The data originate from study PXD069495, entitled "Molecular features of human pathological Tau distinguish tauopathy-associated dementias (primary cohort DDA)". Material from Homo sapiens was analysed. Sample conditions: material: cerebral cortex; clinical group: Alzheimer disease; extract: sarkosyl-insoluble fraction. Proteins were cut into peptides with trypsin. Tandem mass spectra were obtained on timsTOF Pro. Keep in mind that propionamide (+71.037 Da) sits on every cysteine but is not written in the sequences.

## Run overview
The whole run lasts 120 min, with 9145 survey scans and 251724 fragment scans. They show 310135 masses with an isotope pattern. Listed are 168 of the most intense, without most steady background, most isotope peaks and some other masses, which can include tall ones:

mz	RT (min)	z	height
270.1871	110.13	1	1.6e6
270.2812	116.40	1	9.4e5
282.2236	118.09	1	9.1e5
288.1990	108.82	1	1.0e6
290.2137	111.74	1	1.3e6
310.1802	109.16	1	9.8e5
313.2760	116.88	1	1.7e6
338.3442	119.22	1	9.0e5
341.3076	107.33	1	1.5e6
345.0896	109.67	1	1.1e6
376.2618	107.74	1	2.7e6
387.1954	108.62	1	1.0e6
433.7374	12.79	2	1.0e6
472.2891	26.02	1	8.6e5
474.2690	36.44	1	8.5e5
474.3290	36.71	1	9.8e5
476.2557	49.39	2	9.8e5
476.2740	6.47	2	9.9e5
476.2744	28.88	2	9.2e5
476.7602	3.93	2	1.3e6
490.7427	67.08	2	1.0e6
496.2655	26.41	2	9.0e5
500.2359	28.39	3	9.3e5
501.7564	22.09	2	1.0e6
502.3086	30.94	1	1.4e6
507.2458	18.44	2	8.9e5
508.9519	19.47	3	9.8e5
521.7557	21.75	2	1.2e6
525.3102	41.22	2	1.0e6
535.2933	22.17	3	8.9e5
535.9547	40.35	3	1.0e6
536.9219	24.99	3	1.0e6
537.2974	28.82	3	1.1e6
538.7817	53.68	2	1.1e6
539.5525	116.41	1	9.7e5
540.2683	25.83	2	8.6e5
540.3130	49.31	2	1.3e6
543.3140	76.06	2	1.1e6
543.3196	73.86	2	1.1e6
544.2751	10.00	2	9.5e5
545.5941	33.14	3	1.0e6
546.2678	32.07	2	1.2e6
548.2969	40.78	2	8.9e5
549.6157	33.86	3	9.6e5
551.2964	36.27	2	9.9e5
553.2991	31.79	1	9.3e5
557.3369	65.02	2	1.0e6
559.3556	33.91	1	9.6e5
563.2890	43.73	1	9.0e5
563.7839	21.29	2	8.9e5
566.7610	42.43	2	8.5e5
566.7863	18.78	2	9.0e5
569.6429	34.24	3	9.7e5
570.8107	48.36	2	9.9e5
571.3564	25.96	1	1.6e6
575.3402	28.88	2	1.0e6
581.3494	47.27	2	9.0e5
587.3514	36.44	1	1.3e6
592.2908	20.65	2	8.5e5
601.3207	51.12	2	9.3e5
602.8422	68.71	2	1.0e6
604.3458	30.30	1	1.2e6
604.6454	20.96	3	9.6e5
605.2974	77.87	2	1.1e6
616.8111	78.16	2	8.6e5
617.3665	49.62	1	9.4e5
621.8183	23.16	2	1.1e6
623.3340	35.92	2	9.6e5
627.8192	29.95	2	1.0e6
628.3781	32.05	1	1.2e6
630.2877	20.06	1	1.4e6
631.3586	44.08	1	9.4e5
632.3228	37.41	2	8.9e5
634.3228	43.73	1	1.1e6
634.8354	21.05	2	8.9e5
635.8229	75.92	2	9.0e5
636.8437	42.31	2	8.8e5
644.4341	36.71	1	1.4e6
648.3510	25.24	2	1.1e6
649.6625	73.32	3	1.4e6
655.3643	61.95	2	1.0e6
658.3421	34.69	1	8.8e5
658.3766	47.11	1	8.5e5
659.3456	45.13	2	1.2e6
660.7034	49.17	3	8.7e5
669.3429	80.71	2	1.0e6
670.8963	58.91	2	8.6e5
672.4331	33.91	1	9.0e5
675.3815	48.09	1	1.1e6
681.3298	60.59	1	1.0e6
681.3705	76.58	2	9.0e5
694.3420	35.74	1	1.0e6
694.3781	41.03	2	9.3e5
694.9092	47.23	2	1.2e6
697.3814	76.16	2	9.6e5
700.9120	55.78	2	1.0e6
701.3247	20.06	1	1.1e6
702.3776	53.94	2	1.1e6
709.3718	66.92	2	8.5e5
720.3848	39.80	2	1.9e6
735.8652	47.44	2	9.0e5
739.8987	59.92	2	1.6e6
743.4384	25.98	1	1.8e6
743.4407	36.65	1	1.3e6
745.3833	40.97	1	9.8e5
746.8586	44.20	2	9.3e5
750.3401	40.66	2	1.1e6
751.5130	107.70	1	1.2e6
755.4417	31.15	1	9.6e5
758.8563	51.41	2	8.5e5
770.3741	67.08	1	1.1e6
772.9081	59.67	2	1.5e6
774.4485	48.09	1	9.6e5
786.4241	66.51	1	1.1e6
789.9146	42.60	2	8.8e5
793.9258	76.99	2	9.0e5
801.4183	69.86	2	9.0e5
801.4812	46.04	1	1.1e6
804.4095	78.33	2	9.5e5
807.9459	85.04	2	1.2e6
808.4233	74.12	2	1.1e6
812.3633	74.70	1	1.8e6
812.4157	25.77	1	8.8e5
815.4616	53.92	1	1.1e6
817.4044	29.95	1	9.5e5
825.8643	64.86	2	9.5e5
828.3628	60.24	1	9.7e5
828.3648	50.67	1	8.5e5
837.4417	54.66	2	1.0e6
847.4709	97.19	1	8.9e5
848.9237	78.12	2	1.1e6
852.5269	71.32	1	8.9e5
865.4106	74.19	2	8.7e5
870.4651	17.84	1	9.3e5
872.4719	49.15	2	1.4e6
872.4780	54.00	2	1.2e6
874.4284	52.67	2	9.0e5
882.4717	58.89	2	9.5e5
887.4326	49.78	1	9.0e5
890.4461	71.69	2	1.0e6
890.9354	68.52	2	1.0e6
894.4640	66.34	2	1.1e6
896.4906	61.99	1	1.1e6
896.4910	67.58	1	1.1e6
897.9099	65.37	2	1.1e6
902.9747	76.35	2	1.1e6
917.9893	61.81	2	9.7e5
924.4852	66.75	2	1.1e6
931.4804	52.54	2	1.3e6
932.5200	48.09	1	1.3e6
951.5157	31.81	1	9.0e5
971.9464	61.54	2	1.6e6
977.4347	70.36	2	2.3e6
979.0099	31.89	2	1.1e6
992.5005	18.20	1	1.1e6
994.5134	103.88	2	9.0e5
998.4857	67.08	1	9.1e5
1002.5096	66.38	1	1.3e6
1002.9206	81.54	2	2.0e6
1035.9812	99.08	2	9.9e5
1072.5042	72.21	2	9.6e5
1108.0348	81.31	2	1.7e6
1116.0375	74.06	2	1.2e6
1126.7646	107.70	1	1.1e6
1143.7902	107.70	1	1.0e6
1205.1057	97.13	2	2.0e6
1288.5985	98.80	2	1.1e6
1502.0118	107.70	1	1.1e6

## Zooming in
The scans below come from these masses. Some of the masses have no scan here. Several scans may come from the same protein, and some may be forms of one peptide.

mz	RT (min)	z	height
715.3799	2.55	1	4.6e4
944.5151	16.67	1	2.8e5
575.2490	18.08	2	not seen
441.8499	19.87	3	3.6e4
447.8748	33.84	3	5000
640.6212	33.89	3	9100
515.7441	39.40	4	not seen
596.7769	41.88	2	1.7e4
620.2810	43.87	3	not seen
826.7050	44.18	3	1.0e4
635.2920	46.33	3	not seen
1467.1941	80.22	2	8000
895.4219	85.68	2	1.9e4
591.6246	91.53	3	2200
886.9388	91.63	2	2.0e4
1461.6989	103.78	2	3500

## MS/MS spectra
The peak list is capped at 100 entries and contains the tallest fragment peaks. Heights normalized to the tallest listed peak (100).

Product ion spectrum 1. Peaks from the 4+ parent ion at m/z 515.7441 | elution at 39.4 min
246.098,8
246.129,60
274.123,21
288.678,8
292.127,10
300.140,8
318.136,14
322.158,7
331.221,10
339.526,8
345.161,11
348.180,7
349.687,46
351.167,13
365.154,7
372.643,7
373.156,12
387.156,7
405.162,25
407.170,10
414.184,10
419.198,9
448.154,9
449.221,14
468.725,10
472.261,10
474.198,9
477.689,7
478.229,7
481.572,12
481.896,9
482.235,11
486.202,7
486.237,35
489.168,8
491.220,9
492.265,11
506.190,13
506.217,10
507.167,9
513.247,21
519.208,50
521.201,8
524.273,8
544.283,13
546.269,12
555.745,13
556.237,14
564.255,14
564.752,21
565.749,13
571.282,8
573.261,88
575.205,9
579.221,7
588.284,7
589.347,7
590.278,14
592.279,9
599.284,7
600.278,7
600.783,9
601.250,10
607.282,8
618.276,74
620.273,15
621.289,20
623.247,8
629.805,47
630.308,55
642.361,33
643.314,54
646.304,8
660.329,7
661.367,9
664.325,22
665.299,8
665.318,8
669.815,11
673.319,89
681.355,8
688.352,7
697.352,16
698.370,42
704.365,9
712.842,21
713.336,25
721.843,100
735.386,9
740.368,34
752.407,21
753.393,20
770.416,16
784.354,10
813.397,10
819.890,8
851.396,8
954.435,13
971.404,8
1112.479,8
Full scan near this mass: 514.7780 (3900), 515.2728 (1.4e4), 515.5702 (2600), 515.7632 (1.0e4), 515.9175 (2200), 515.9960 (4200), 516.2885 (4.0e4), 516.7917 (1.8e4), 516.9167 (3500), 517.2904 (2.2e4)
Fragment annotation: 246.13 [a2] | 274.12 [b2] | 331.22 [y2] | 345.16 [internal VMN] | 349.69 [y5²⁺] | 387.16 [b3-H2O] | 405.16 [b3] | 448.15 [internal CGTD] | 449.22 [y11³⁺] | 481.57 [y12³⁺] | 486.24 [y8²⁺] | 519.21 [b4] | 544.28 [y4-NH3] | 564.26 [y9-H2O²⁺] | 564.75 [y9-NH3²⁺] | 573.26 [y9²⁺] | 590.28 [a5] | 601.25 [b5-NH3] | 618.28 [b5] | 621.29 [y10-NH3²⁺] | 629.81 [y10²⁺] | 630.31 [y10²⁺ isotope] | 673.32 [y11²⁺] | 698.37 [y5] | 712.84 [y12-H2O²⁺] | 713.34 [y12-NH3²⁺] | 721.84 [y12²⁺] | 784.35 [b7-H2O] | 813.40 [y6] | 819.89 [y14-NH3²⁺] | 954.44 [y8-NH3]
What it could be:
- CVMNVPSLCGTDHTERR: 99%

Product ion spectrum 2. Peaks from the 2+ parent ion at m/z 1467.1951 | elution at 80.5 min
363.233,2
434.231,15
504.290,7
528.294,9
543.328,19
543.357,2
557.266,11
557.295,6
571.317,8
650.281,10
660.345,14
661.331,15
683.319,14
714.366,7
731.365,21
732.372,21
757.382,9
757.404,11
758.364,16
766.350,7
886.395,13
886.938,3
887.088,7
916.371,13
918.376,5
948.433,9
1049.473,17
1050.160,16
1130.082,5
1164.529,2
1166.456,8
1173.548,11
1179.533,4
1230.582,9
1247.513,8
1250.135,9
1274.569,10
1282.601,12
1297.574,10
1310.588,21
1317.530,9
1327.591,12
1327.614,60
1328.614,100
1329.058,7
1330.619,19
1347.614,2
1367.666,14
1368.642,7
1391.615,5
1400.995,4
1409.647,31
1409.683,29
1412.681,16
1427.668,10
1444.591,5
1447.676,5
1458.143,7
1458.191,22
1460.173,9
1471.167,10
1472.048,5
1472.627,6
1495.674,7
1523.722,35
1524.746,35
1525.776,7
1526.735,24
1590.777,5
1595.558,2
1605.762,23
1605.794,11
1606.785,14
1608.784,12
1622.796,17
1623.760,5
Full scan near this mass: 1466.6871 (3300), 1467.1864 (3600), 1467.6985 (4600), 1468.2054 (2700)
Fragment annotation: 571.32 [b5] | 683.32 [b6-NH3] | 731.37 [y6] | 732.37 [y6 isotope] | 757.38 [b7] | 1049.47 [b9] | 1179.53 [b10-NH3] | 1230.58 [y11] | 1282.60 [a11] | 1310.59 [b11] | 1327.61 [y12] | 1328.61 [y12 isotope] | 1409.65 [b12] | 1458.19 [parent-NH3²⁺] | 1523.72 [y14] | 1605.76 [y15-NH3] | 1605.79 [b14] | 1606.79 [b14 isotope] | 1622.80 [y15]
What it could be:
- LLSQEEGEYFNVPVPPEGSEANEELR picked at isotope +1: 70%

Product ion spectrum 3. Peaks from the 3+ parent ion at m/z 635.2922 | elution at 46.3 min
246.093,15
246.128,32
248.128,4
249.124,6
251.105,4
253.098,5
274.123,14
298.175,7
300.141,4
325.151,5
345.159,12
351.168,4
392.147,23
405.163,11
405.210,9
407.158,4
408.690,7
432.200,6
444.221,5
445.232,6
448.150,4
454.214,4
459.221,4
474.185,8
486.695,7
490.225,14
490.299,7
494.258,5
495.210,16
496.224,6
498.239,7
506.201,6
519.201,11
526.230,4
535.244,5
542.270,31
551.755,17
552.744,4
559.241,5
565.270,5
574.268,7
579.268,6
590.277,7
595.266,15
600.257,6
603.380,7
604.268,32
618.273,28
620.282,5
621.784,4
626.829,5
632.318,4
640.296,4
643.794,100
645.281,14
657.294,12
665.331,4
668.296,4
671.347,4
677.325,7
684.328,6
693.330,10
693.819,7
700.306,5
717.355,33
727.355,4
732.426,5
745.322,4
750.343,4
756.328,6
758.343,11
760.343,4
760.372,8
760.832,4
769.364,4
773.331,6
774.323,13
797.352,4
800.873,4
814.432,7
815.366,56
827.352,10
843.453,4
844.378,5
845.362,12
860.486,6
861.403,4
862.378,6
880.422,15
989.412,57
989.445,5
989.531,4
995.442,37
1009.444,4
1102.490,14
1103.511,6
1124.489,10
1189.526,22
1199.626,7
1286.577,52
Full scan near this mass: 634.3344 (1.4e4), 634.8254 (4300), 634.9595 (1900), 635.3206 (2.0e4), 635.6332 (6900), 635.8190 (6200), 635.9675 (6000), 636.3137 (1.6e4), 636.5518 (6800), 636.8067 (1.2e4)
Relative to scan 1, this peptide measures about 156.09 Da lighter. The peaks in common include that scan's b2, b3, b4 and b5. Moved by the same mass, divided by the ion's charge: scan 1's y5 to 542.27 (y4 here), y6 to 657.29 (y5 here), y9²⁺ to 495.21 (y8²⁺ here), y10²⁺ to 551.76 (y9²⁺ here), y11²⁺ to 595.27 (y10²⁺ here).
Fragment annotation: 246.09 [internal MN] | 246.13 [a2] | 274.12 [b2] | 298.18 [internal PSL] | 345.16 [internal VMN] | 405.16 [b3] | 405.21 [y3] | 448.15 [internal CGTD] | 486.70 [y8-NH3²⁺] | 495.21 [y8²⁺] | 519.20 [b4] | 542.27 [y4] | 551.76 [y9²⁺] | 590.28 [a5] | 595.27 [y10²⁺] | 600.26 [b5-H2O] | 618.27 [b5] | 643.79 [y11²⁺] | 657.29 [y5] | 684.33 [y12-H2O²⁺] | 693.33 [y12²⁺] | 750.34 [y13²⁺] | 758.34 [y6] | 797.35 [y7-H2O] | 815.37 [y7] | 989.41 [y8] | 1102.49 [y9] | 1189.53 [y10] | 1286.58 [y11]
What it could be:
- CVMNVPSLCGTDHTER: 99%

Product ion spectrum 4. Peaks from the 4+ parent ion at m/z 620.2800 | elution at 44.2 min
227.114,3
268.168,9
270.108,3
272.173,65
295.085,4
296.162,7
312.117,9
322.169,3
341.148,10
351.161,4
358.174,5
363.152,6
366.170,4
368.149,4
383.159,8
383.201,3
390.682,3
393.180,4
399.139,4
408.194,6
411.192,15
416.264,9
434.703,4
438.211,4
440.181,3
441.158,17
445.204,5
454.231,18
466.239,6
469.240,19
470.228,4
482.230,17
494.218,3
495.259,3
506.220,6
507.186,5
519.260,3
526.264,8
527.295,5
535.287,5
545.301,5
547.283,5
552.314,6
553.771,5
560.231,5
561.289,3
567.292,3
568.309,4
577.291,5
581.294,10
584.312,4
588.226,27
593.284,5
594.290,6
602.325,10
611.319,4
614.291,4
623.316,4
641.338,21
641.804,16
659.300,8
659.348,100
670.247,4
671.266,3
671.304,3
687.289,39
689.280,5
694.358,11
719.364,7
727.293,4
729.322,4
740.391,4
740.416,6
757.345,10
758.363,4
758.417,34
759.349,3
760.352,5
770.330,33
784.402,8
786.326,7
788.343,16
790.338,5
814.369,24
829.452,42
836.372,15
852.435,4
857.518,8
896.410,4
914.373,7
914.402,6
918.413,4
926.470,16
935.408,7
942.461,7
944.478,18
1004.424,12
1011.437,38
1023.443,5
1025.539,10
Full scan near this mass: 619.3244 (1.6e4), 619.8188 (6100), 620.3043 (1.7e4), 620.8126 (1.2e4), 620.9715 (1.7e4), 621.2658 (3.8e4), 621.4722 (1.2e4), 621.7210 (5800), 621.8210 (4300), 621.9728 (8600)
Fragment annotation: 272.17 [y2] | 312.12 [b2] | 341.15 [internal PGAD] | 441.16 [b3] | 469.24 [internal PGADK] | 495.26 [internal FVTF] | 526.26 [internal PGADKG] | 560.23 [a4] | 588.23 [b4] | 593.28 [y12²⁺] | 641.80 [y13²⁺] | 659.30 [a5] | 687.29 [b5] | 757.35 [y7] | 760.35 [a6] | 770.33 [b6-H2O] | 788.34 [b6] | 814.37 [y8] | 896.41 [y17²⁺] | 935.41 [b7] | 942.46 [y9] | 1004.42 [b8-H2O]
What it could be:
- CHEFVTFSCPGADKGPASDDPR: 99%

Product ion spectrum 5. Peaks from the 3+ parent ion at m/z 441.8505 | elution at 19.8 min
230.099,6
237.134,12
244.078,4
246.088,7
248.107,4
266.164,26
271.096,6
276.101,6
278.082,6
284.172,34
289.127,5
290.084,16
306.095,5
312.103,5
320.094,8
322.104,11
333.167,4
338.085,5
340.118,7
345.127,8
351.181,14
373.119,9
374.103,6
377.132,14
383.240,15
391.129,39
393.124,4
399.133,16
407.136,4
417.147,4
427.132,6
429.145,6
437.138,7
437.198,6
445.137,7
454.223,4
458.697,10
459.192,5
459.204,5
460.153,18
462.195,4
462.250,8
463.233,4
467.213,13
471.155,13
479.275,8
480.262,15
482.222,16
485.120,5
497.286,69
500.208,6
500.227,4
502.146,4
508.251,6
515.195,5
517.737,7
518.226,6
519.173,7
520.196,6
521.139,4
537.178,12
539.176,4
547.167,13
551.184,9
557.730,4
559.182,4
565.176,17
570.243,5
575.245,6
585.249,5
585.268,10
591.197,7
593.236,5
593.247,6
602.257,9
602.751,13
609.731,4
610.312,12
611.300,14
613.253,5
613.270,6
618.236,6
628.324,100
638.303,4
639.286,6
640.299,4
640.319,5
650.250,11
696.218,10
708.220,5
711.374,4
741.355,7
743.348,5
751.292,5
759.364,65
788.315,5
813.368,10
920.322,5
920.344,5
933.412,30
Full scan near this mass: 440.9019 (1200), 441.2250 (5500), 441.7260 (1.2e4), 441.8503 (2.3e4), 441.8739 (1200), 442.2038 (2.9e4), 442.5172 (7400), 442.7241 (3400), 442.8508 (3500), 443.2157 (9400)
Fragment annotation: 237.13 [internal VH] | 248.11 [internal TC-CO] | 266.16 [y2-H2O] | 276.10 [internal TC] | 284.17 [y2] | 290.08 [b2] | 306.10 [internal CM] | 351.18 [internal NVH] | 373.12 [b3-H2O] | 377.13 [internal MMN] | 383.24 [y3] | 391.13 [b3] | 437.14 [internal CMM] | 458.70 [y7-NH3²⁺] | 467.21 [y7²⁺] | 479.28 [y4-H2O] | 480.26 [y4-NH3] | 482.22 [internal MNVH] | 497.29 [y4] | 517.74 [y8²⁺] | 537.18 [a4] | 547.17 [b4-H2O] | 565.18 [b4] | 575.25 [y9²⁺] | 611.30 [y5-NH3] | 628.32 [y5] | 696.22 [b5] | 759.36 [y6] | 933.41 [y7]
What it could be:
- CDTCMMNVHK: 99%

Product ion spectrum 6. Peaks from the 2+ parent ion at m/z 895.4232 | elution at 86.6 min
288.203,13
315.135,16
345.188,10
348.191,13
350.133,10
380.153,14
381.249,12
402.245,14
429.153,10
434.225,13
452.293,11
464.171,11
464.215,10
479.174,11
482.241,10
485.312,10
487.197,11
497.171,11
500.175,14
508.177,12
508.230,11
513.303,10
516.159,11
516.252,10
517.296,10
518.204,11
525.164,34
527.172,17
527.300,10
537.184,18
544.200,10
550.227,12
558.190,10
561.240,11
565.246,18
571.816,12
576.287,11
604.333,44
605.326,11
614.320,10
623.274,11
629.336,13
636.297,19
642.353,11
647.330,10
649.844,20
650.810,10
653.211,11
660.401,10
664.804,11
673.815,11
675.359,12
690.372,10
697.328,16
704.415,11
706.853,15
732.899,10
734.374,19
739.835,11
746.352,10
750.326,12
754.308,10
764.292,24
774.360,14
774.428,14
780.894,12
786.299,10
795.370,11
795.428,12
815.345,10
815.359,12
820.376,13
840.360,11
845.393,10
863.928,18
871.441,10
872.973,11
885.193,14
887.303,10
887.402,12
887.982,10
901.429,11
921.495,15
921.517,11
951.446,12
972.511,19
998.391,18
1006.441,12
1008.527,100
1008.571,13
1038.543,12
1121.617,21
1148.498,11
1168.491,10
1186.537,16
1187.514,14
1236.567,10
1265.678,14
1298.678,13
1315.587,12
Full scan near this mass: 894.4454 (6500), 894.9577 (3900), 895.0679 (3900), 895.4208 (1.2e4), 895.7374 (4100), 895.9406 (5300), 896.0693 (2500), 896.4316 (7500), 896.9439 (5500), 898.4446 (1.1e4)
Fragment annotation: 348.19 [internal LSF] | 350.13 [a3] | 497.17 [a4] | 517.30 [y4] | 525.16 [b4] | 604.33 [y5] | 706.85 [y13²⁺] | 764.29 [b7-H2O] | 774.43 [y7] | 921.50 [y8] | 998.39 [b9-H2O] | 1008.53 [y9] | 1121.62 [y10] | 1168.49 [b11-H2O] | 1265.68 [y12]
What it could be:
- N[Deamidated]DFM[Oxidation]GSLSFGISELQK: 98%

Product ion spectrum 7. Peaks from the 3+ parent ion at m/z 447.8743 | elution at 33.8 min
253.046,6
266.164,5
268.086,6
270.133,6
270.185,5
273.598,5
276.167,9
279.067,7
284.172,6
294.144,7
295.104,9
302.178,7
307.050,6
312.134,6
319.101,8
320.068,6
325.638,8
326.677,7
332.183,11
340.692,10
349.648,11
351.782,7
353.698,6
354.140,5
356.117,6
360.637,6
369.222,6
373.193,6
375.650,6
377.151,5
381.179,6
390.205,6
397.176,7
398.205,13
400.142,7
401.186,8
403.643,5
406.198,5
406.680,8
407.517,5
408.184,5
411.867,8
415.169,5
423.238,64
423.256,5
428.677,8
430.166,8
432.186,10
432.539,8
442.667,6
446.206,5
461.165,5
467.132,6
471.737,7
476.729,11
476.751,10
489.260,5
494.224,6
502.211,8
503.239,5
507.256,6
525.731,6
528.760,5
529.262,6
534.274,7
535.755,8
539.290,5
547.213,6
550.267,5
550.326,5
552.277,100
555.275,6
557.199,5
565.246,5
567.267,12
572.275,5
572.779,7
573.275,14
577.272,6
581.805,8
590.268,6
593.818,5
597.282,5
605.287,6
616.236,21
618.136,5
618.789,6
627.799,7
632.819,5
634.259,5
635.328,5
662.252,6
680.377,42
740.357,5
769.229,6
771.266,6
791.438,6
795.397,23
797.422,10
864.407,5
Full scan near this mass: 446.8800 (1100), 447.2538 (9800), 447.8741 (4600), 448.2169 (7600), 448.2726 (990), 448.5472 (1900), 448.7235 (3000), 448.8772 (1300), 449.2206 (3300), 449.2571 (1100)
Fragment annotation: 276.17 [y2] | 332.18 [y5-NH3²⁺] | 340.69 [y5²⁺] | 398.21 [y6²⁺] | 400.14 [b4] | 423.24 [y3] | 432.19 [internal T[Dehydrated]SNF] | 471.74 [y7²⁺] | 528.76 [y8²⁺] | 529.26 [y8²⁺ isotope] | 534.27 [y4-H2O] | 547.21 [b5] | 552.28 [y4] | 572.28 [y9²⁺] | 572.78 [y9²⁺ isotope] | 605.29 [y10-NH3²⁺] | 662.25 [b6] | 680.38 [y5] | 795.40 [y6]
What it could be:
- DT[Dehydrated]SNFDKEFTR: 50%
- D[Dehydrated]TSNFDKEFTR: 35%
- DTS[Dehydrated]NFDKEFTR: 5%
The doubt is over which residue is modified.

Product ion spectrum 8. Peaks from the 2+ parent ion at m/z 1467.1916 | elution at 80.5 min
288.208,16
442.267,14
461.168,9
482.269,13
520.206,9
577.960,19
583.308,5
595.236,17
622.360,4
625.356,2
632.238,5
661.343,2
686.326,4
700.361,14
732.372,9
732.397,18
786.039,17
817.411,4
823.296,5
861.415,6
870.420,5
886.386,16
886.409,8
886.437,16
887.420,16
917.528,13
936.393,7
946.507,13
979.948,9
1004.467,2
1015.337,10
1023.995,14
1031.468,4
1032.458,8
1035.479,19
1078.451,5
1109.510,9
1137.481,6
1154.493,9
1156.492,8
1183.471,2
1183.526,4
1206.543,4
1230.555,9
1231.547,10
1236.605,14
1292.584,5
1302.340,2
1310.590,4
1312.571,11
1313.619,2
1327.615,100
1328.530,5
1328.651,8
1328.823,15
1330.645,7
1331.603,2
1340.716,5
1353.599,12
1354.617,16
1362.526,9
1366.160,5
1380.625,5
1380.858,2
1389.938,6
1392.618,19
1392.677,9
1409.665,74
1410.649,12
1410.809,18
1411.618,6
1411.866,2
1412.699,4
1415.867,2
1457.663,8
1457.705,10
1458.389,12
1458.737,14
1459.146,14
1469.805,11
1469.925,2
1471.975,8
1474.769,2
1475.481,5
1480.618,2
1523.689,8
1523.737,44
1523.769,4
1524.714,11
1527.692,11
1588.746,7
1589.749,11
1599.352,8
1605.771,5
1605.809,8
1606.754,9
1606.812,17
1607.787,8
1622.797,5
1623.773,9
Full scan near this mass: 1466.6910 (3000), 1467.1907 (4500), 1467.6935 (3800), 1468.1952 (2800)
Fragment annotation: 288.21 [y2] | 442.27 [b4] | 700.36 [b6] | 886.41 [b8] | 887.42 [b8 isotope] | 1004.47 [y9] | 1024.00 [y18²⁺] | 1031.47 [b9-H2O] | 1032.46 [b9-NH3] | 1230.56 [y11] | 1231.55 [y11 isotope] | 1292.58 [b11-H2O] | 1310.59 [b11] | 1327.62 [y12] | 1353.60 [y24²⁺] | 1392.62 [b12-NH3] | 1409.67 [b12] | 1457.71 [parent-H2O²⁺] | 1523.74 [y14] | 1588.75 [b14-NH3] | 1589.75 [b14-NH3 isotope] | 1605.77 [b14] | 1622.80 [y15]
What it could be:
- LLSQEEGEYFNVPVPPEGSEANEELR picked at isotope +1: 70%
- LLSQEEGEYFN[Deamidated]VPVPPEGSEANEELR: 15%
Deamidation and a 13C precursor both add about 1 Da.

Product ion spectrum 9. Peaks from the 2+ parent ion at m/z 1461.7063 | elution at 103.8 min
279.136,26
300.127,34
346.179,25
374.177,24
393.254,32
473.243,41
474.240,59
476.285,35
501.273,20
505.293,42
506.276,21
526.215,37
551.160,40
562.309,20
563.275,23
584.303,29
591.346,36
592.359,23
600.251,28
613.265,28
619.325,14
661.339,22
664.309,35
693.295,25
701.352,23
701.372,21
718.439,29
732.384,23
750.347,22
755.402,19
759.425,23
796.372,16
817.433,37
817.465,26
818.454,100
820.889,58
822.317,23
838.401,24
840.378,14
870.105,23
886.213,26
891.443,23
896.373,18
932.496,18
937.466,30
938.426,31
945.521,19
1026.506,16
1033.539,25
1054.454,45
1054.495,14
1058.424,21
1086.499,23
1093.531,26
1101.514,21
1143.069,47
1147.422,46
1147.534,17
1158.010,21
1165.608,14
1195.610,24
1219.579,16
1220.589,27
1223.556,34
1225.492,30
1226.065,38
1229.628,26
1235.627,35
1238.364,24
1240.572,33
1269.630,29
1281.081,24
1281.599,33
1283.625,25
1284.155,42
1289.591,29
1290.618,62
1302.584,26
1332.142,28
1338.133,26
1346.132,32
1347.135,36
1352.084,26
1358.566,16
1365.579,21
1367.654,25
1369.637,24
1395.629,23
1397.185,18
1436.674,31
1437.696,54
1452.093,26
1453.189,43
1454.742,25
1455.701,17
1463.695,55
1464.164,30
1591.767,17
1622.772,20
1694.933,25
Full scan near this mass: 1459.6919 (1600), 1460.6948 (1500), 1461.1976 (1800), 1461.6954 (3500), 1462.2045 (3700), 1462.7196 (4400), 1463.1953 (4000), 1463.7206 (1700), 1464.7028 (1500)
Fragment annotation: 505.29 [b4] | 591.35 [y5] | 619.33 [b5] | 817.43 [y7] | 1195.61 [y10] | 1436.67 [b12] | 1453.19 [parent-NH3²⁺] | 1622.77 [b14-H2O]
What it could be:
- LFIMNLDQNEFAGFSYTNPEFVINV: 90%

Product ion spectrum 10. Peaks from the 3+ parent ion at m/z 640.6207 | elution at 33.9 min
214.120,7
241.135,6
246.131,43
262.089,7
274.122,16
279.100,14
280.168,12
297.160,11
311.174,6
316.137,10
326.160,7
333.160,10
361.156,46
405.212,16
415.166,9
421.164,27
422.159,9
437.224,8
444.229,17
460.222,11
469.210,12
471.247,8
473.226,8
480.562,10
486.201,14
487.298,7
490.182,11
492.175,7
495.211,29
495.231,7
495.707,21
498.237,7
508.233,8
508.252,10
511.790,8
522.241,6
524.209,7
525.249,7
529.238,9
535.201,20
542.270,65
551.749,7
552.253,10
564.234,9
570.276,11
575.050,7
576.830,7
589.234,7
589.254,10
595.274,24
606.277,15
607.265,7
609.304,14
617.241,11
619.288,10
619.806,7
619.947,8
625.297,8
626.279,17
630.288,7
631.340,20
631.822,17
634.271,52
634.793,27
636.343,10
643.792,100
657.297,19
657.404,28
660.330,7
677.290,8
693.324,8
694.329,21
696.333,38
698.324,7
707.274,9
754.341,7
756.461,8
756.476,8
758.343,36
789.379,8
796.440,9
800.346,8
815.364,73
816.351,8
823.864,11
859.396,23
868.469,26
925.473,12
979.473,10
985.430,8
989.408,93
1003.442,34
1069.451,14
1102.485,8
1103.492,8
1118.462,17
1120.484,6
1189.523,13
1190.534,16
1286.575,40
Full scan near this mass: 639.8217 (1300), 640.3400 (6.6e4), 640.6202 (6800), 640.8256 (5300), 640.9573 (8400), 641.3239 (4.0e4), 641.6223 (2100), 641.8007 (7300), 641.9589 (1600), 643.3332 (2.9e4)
Compared with scan 3, this peptide measures about 15.99 Da heavier. The peaks in common include that scan's y8²⁺, y9, y9²⁺, y10, y10²⁺, y11, y11²⁺ and y12²⁺. Shifted by that mass: scan 3's b5 to 634.27.
Fragment annotation: 214.12 [internal NV] | 246.13 [a2] | 274.12 [b2] | 311.17 [internal NVP] | 361.16 [internal VM[Oxidation]N] | 405.21 [y3] | 421.16 [b3] | 460.22 [internal VM[Oxidation]NV] | 486.20 [y8-H2O²⁺] | 495.21 [y8²⁺] | 525.25 [y4-NH3] | 535.20 [b4] | 542.27 [y4] | 551.75 [y9²⁺] | 595.27 [y10²⁺] | 606.28 [a5] | 617.24 [b5-NH3] | 619.29 [parent-CH4SO³⁺] | 630.29 [internal PSLCGT] | 634.27 [b5] | 634.79 [y11-H2O²⁺] | 643.79 [y11²⁺] | 657.30 [y5] | 693.32 [y12²⁺] | 758.34 [y6] | 800.35 [b7-H2O] | 815.36 [y7] | 823.86 [y14²⁺] | 989.41 [y8] | 1102.49 [y9] | 1103.49 [y9 isotope] | 1189.52 [y10] | 1190.53 [y10 isotope] | 1286.58 [y11]
What it could be:
- CVM[Oxidation]NVPSLCGTDHTER: 99%

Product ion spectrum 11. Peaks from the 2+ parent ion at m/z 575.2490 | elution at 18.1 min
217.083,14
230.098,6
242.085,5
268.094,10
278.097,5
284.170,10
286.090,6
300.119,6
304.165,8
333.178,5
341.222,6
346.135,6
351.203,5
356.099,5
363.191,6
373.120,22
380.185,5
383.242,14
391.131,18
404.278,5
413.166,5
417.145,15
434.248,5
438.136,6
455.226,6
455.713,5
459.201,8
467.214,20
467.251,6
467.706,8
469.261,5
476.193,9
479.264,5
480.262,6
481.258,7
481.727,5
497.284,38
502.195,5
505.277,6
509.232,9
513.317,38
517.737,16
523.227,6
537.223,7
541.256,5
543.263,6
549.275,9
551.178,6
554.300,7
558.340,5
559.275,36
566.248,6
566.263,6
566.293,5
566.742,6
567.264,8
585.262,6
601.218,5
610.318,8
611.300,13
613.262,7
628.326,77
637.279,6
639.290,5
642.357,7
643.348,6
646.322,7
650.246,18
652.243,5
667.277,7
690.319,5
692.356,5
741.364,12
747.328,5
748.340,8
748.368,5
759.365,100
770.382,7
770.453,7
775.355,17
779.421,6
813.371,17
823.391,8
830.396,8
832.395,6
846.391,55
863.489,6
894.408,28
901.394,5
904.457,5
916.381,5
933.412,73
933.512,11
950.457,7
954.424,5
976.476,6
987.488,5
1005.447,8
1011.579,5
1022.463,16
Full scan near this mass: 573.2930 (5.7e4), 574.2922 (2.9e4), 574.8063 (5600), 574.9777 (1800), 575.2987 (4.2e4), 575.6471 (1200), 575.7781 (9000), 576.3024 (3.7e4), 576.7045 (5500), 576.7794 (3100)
Compared with scan 5, this peptide measures about 174.05 Da lighter. Shared peaks include scan 5's y2, y3, y4, y5, y6, y7, y7²⁺ and y8²⁺. Moved by the same mass: that scan's b3 to 217.08 (b2 here), b4 to 391.13 (b3 here).
Fragment annotation: 217.08 [b2] | 284.17 [y2] | 373.12 [b3-H2O] | 380.19 [y6²⁺] | 383.24 [y3] | 391.13 [b3] | 467.21 [y7²⁺] | 480.26 [y4-NH3] | 497.28 [y4] | 502.20 [b8²⁺] | 517.74 [y8²⁺] | 551.18 [internal CMMN] | 566.25 [parent-H2O²⁺] | 566.74 [parent-NH3²⁺] | 611.30 [y5-NH3] | 628.33 [y5] | 759.37 [y6] | 916.38 [y7-NH3] | 933.41 [y7]
What it could be:
- DTCMMNVHK: 99%

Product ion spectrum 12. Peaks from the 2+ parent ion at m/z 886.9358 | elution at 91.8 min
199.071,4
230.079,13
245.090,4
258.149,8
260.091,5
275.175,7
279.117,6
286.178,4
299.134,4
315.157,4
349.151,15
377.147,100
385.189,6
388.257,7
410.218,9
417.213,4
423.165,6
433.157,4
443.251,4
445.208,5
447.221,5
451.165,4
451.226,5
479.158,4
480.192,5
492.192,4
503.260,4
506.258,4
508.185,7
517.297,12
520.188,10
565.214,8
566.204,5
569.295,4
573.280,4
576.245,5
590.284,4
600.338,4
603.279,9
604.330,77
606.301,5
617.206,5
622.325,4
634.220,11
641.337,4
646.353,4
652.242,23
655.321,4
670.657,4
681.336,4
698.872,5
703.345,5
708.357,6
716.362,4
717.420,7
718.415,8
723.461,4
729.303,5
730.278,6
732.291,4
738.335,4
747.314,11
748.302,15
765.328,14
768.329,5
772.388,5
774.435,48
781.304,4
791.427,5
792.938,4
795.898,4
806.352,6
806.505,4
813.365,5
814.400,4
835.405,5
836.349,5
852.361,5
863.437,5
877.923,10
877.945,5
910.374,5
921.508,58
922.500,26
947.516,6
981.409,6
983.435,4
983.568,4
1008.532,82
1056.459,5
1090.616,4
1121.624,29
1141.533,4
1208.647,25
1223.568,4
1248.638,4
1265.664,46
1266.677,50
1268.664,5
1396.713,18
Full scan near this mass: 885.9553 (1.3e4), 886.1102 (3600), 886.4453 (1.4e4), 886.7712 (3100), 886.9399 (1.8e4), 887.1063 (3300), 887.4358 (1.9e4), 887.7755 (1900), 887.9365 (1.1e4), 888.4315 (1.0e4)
Compared with scan 6, this peptide measures about 16.97 Da lighter. Recurring here: scan 6's y4, y5, y7, y8, y9, y10 and y12. Shifted by that mass: that scan's b4 to 508.19.
Fragment annotation: 230.08 [b2] | 258.15 [y2-NH3] | 275.18 [y2] | 279.12 [internal FM] | 349.15 [a3] | 377.15 [b3] | 388.26 [y3] | 443.25 [internal ISEL] | 451.17 [internal DFMG] | 480.19 [a4] | 508.19 [b4] | 517.30 [y4] | 565.21 [b5] | 604.33 [y5] | 634.22 [b6-H2O] | 652.24 [b6] | 698.87 [y13²⁺] | 717.42 [y6] | 747.31 [b7-H2O] | 748.30 [b7-NH3] | 765.33 [b7] | 772.39 [y14²⁺] | 774.44 [y7] | 852.36 [b8] | 877.92 [parent-H2O²⁺] | 921.51 [y8] | 981.41 [b9-H2O] | 1008.53 [y9] | 1056.46 [b10] | 1121.62 [y10] | 1208.65 [y11] | 1248.64 [y12-NH3] | 1265.66 [y12] | 1266.68 [y12 isotope] | 1396.71 [y13]
What it could be:
- NDFMGSLSFGISELQK: 99%

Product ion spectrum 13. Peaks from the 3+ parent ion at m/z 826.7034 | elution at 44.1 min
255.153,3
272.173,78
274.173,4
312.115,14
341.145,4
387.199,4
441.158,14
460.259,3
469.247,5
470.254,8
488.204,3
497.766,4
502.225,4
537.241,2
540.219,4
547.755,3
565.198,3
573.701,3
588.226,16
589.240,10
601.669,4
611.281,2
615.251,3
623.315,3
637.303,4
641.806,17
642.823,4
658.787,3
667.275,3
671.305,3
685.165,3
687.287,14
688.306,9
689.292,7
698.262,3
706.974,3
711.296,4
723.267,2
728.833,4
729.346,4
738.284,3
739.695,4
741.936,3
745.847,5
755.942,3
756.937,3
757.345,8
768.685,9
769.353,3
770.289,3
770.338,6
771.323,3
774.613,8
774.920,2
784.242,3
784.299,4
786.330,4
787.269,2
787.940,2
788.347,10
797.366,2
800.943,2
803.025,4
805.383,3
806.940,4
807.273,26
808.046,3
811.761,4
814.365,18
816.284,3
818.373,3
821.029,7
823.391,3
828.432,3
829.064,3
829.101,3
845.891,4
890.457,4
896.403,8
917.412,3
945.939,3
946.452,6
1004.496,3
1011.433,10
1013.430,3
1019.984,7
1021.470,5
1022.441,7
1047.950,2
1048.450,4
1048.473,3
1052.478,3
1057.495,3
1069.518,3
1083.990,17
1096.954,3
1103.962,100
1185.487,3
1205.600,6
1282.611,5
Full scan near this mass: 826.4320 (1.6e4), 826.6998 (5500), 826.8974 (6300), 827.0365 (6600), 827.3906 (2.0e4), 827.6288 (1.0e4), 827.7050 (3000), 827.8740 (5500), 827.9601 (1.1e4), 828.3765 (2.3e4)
Same neutral mass as scan 4, at another charge and at about the same time. Shared peaks include that scan's b4, b5, b6, y2, y7, y8, y13²⁺ and y17²⁺.
Fragment annotation: 272.17 [y2] | 312.12 [b2] | 341.15 [internal PGAD] | 387.20 [y3] | 441.16 [b3] | 502.23 [y4] | 588.23 [b4] | 641.81 [y13²⁺] | 687.29 [b5] | 711.30 [b12²⁺] | 728.83 [y14²⁺] | 757.35 [y7] | 768.69 [y21³⁺] | 770.34 [b6-H2O] | 788.35 [b6] | 814.37 [y8] | 821.03 [parent-NH3³⁺] | 845.89 [y16²⁺] | 896.40 [y17²⁺] | 917.41 [b7-H2O] | 945.94 [y18²⁺] | 1022.44 [b8] | 1057.50 [y10] | 1083.99 [y20²⁺] | 1103.96 [b20²⁺] | 1282.61 [y13]
What it could be:
- CHEFVTFSCPGADKGPASDDPR: 99%

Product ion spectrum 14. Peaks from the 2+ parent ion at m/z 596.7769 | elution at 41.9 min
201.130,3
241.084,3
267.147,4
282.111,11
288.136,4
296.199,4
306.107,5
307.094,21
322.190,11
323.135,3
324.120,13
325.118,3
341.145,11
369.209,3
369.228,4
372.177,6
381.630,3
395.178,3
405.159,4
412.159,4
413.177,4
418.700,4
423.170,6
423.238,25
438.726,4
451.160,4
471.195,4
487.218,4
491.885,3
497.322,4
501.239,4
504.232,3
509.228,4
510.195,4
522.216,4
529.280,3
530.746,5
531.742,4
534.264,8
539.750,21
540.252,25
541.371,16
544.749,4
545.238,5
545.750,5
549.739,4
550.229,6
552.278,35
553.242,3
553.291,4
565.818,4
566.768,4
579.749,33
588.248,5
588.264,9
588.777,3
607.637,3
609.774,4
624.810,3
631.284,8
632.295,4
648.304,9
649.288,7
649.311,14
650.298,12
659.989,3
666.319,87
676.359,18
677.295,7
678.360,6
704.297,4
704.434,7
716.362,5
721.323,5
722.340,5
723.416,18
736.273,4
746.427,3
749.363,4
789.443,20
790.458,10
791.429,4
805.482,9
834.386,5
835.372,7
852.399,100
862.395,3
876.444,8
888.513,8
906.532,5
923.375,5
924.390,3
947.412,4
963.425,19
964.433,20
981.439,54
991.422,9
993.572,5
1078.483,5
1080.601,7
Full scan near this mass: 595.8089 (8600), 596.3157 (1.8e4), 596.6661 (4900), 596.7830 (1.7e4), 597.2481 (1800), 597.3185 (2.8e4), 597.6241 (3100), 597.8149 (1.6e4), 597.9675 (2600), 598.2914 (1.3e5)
Fragment annotation: 322.19 [y2] | 323.14 [b3-H2O] | 324.12 [b3-NH3] | 341.15 [b3] | 423.24 [y3] | 510.20 [b4-NH3] | 530.75 [y8-H2O²⁺] | 534.26 [y4-H2O] | 539.75 [y8²⁺] | 540.25 [y8²⁺ isotope] | 552.28 [y4] | 588.26 [parent-NH3²⁺] | 648.30 [y5-H2O] | 649.29 [y5-NH3] | 666.32 [y5] | 834.39 [y6-H2O] | 835.37 [y6-NH3] | 852.40 [y6] | 963.43 [y7-H2O] | 964.43 [y7-H2O isotope] | 981.44 [y7] | 1078.48 [y8]
What it could be:
- NPEWNETFR: 99%

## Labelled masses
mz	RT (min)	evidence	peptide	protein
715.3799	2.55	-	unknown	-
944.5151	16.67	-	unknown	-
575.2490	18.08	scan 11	DTCMMNVHK	PRKCB
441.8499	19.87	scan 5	CDTCMMNVHK	PRKCB
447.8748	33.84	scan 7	DT[Dehydrated]SNFDKEFTR (site uncertain)	PRKCB
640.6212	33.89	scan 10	CVM[Oxidation]NVPSLCGTDHTER	PRKCB
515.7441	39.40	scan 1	CVMNVPSLCGTDHTERR	PRKCB
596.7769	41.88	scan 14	NPEWNETFR	PRKCB
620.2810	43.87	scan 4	CHEFVTFSCPGADKGPASDDPR	PRKCB
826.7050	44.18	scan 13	CHEFVTFSCPGADKGPASDDPR	PRKCB
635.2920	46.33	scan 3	CVMNVPSLCGTDHTER	PRKCB
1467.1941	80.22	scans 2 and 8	LLSQEEGEYFNVPVPPEGSEANEELR picked at isotope +1 (uncertain)	PRKCB
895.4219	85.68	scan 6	N[Deamidated]DFM[Oxidation]GSLSFGISELQK	PRKCB
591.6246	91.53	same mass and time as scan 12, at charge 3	NDFMGSLSFGISELQK	PRKCB
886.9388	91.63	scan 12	NDFMGSLSFGISELQK	PRKCB
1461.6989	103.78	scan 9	LFIMNLDQNEFAGFSYTNPEFVINV	PRKCB

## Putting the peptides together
- Scans 1, 3, 4, 5, 6, 7, 8, 9, 10, 11, 12, 13 and 14: 10 peptides of Protein kinase C beta type (PRKCB, P05771). These scans cover residues 78-99, 132-141, 143-159, 220-228, 253-268, 277-302, 626-636 and 647-671 of its 671 residues. Scan 2 may belong here too.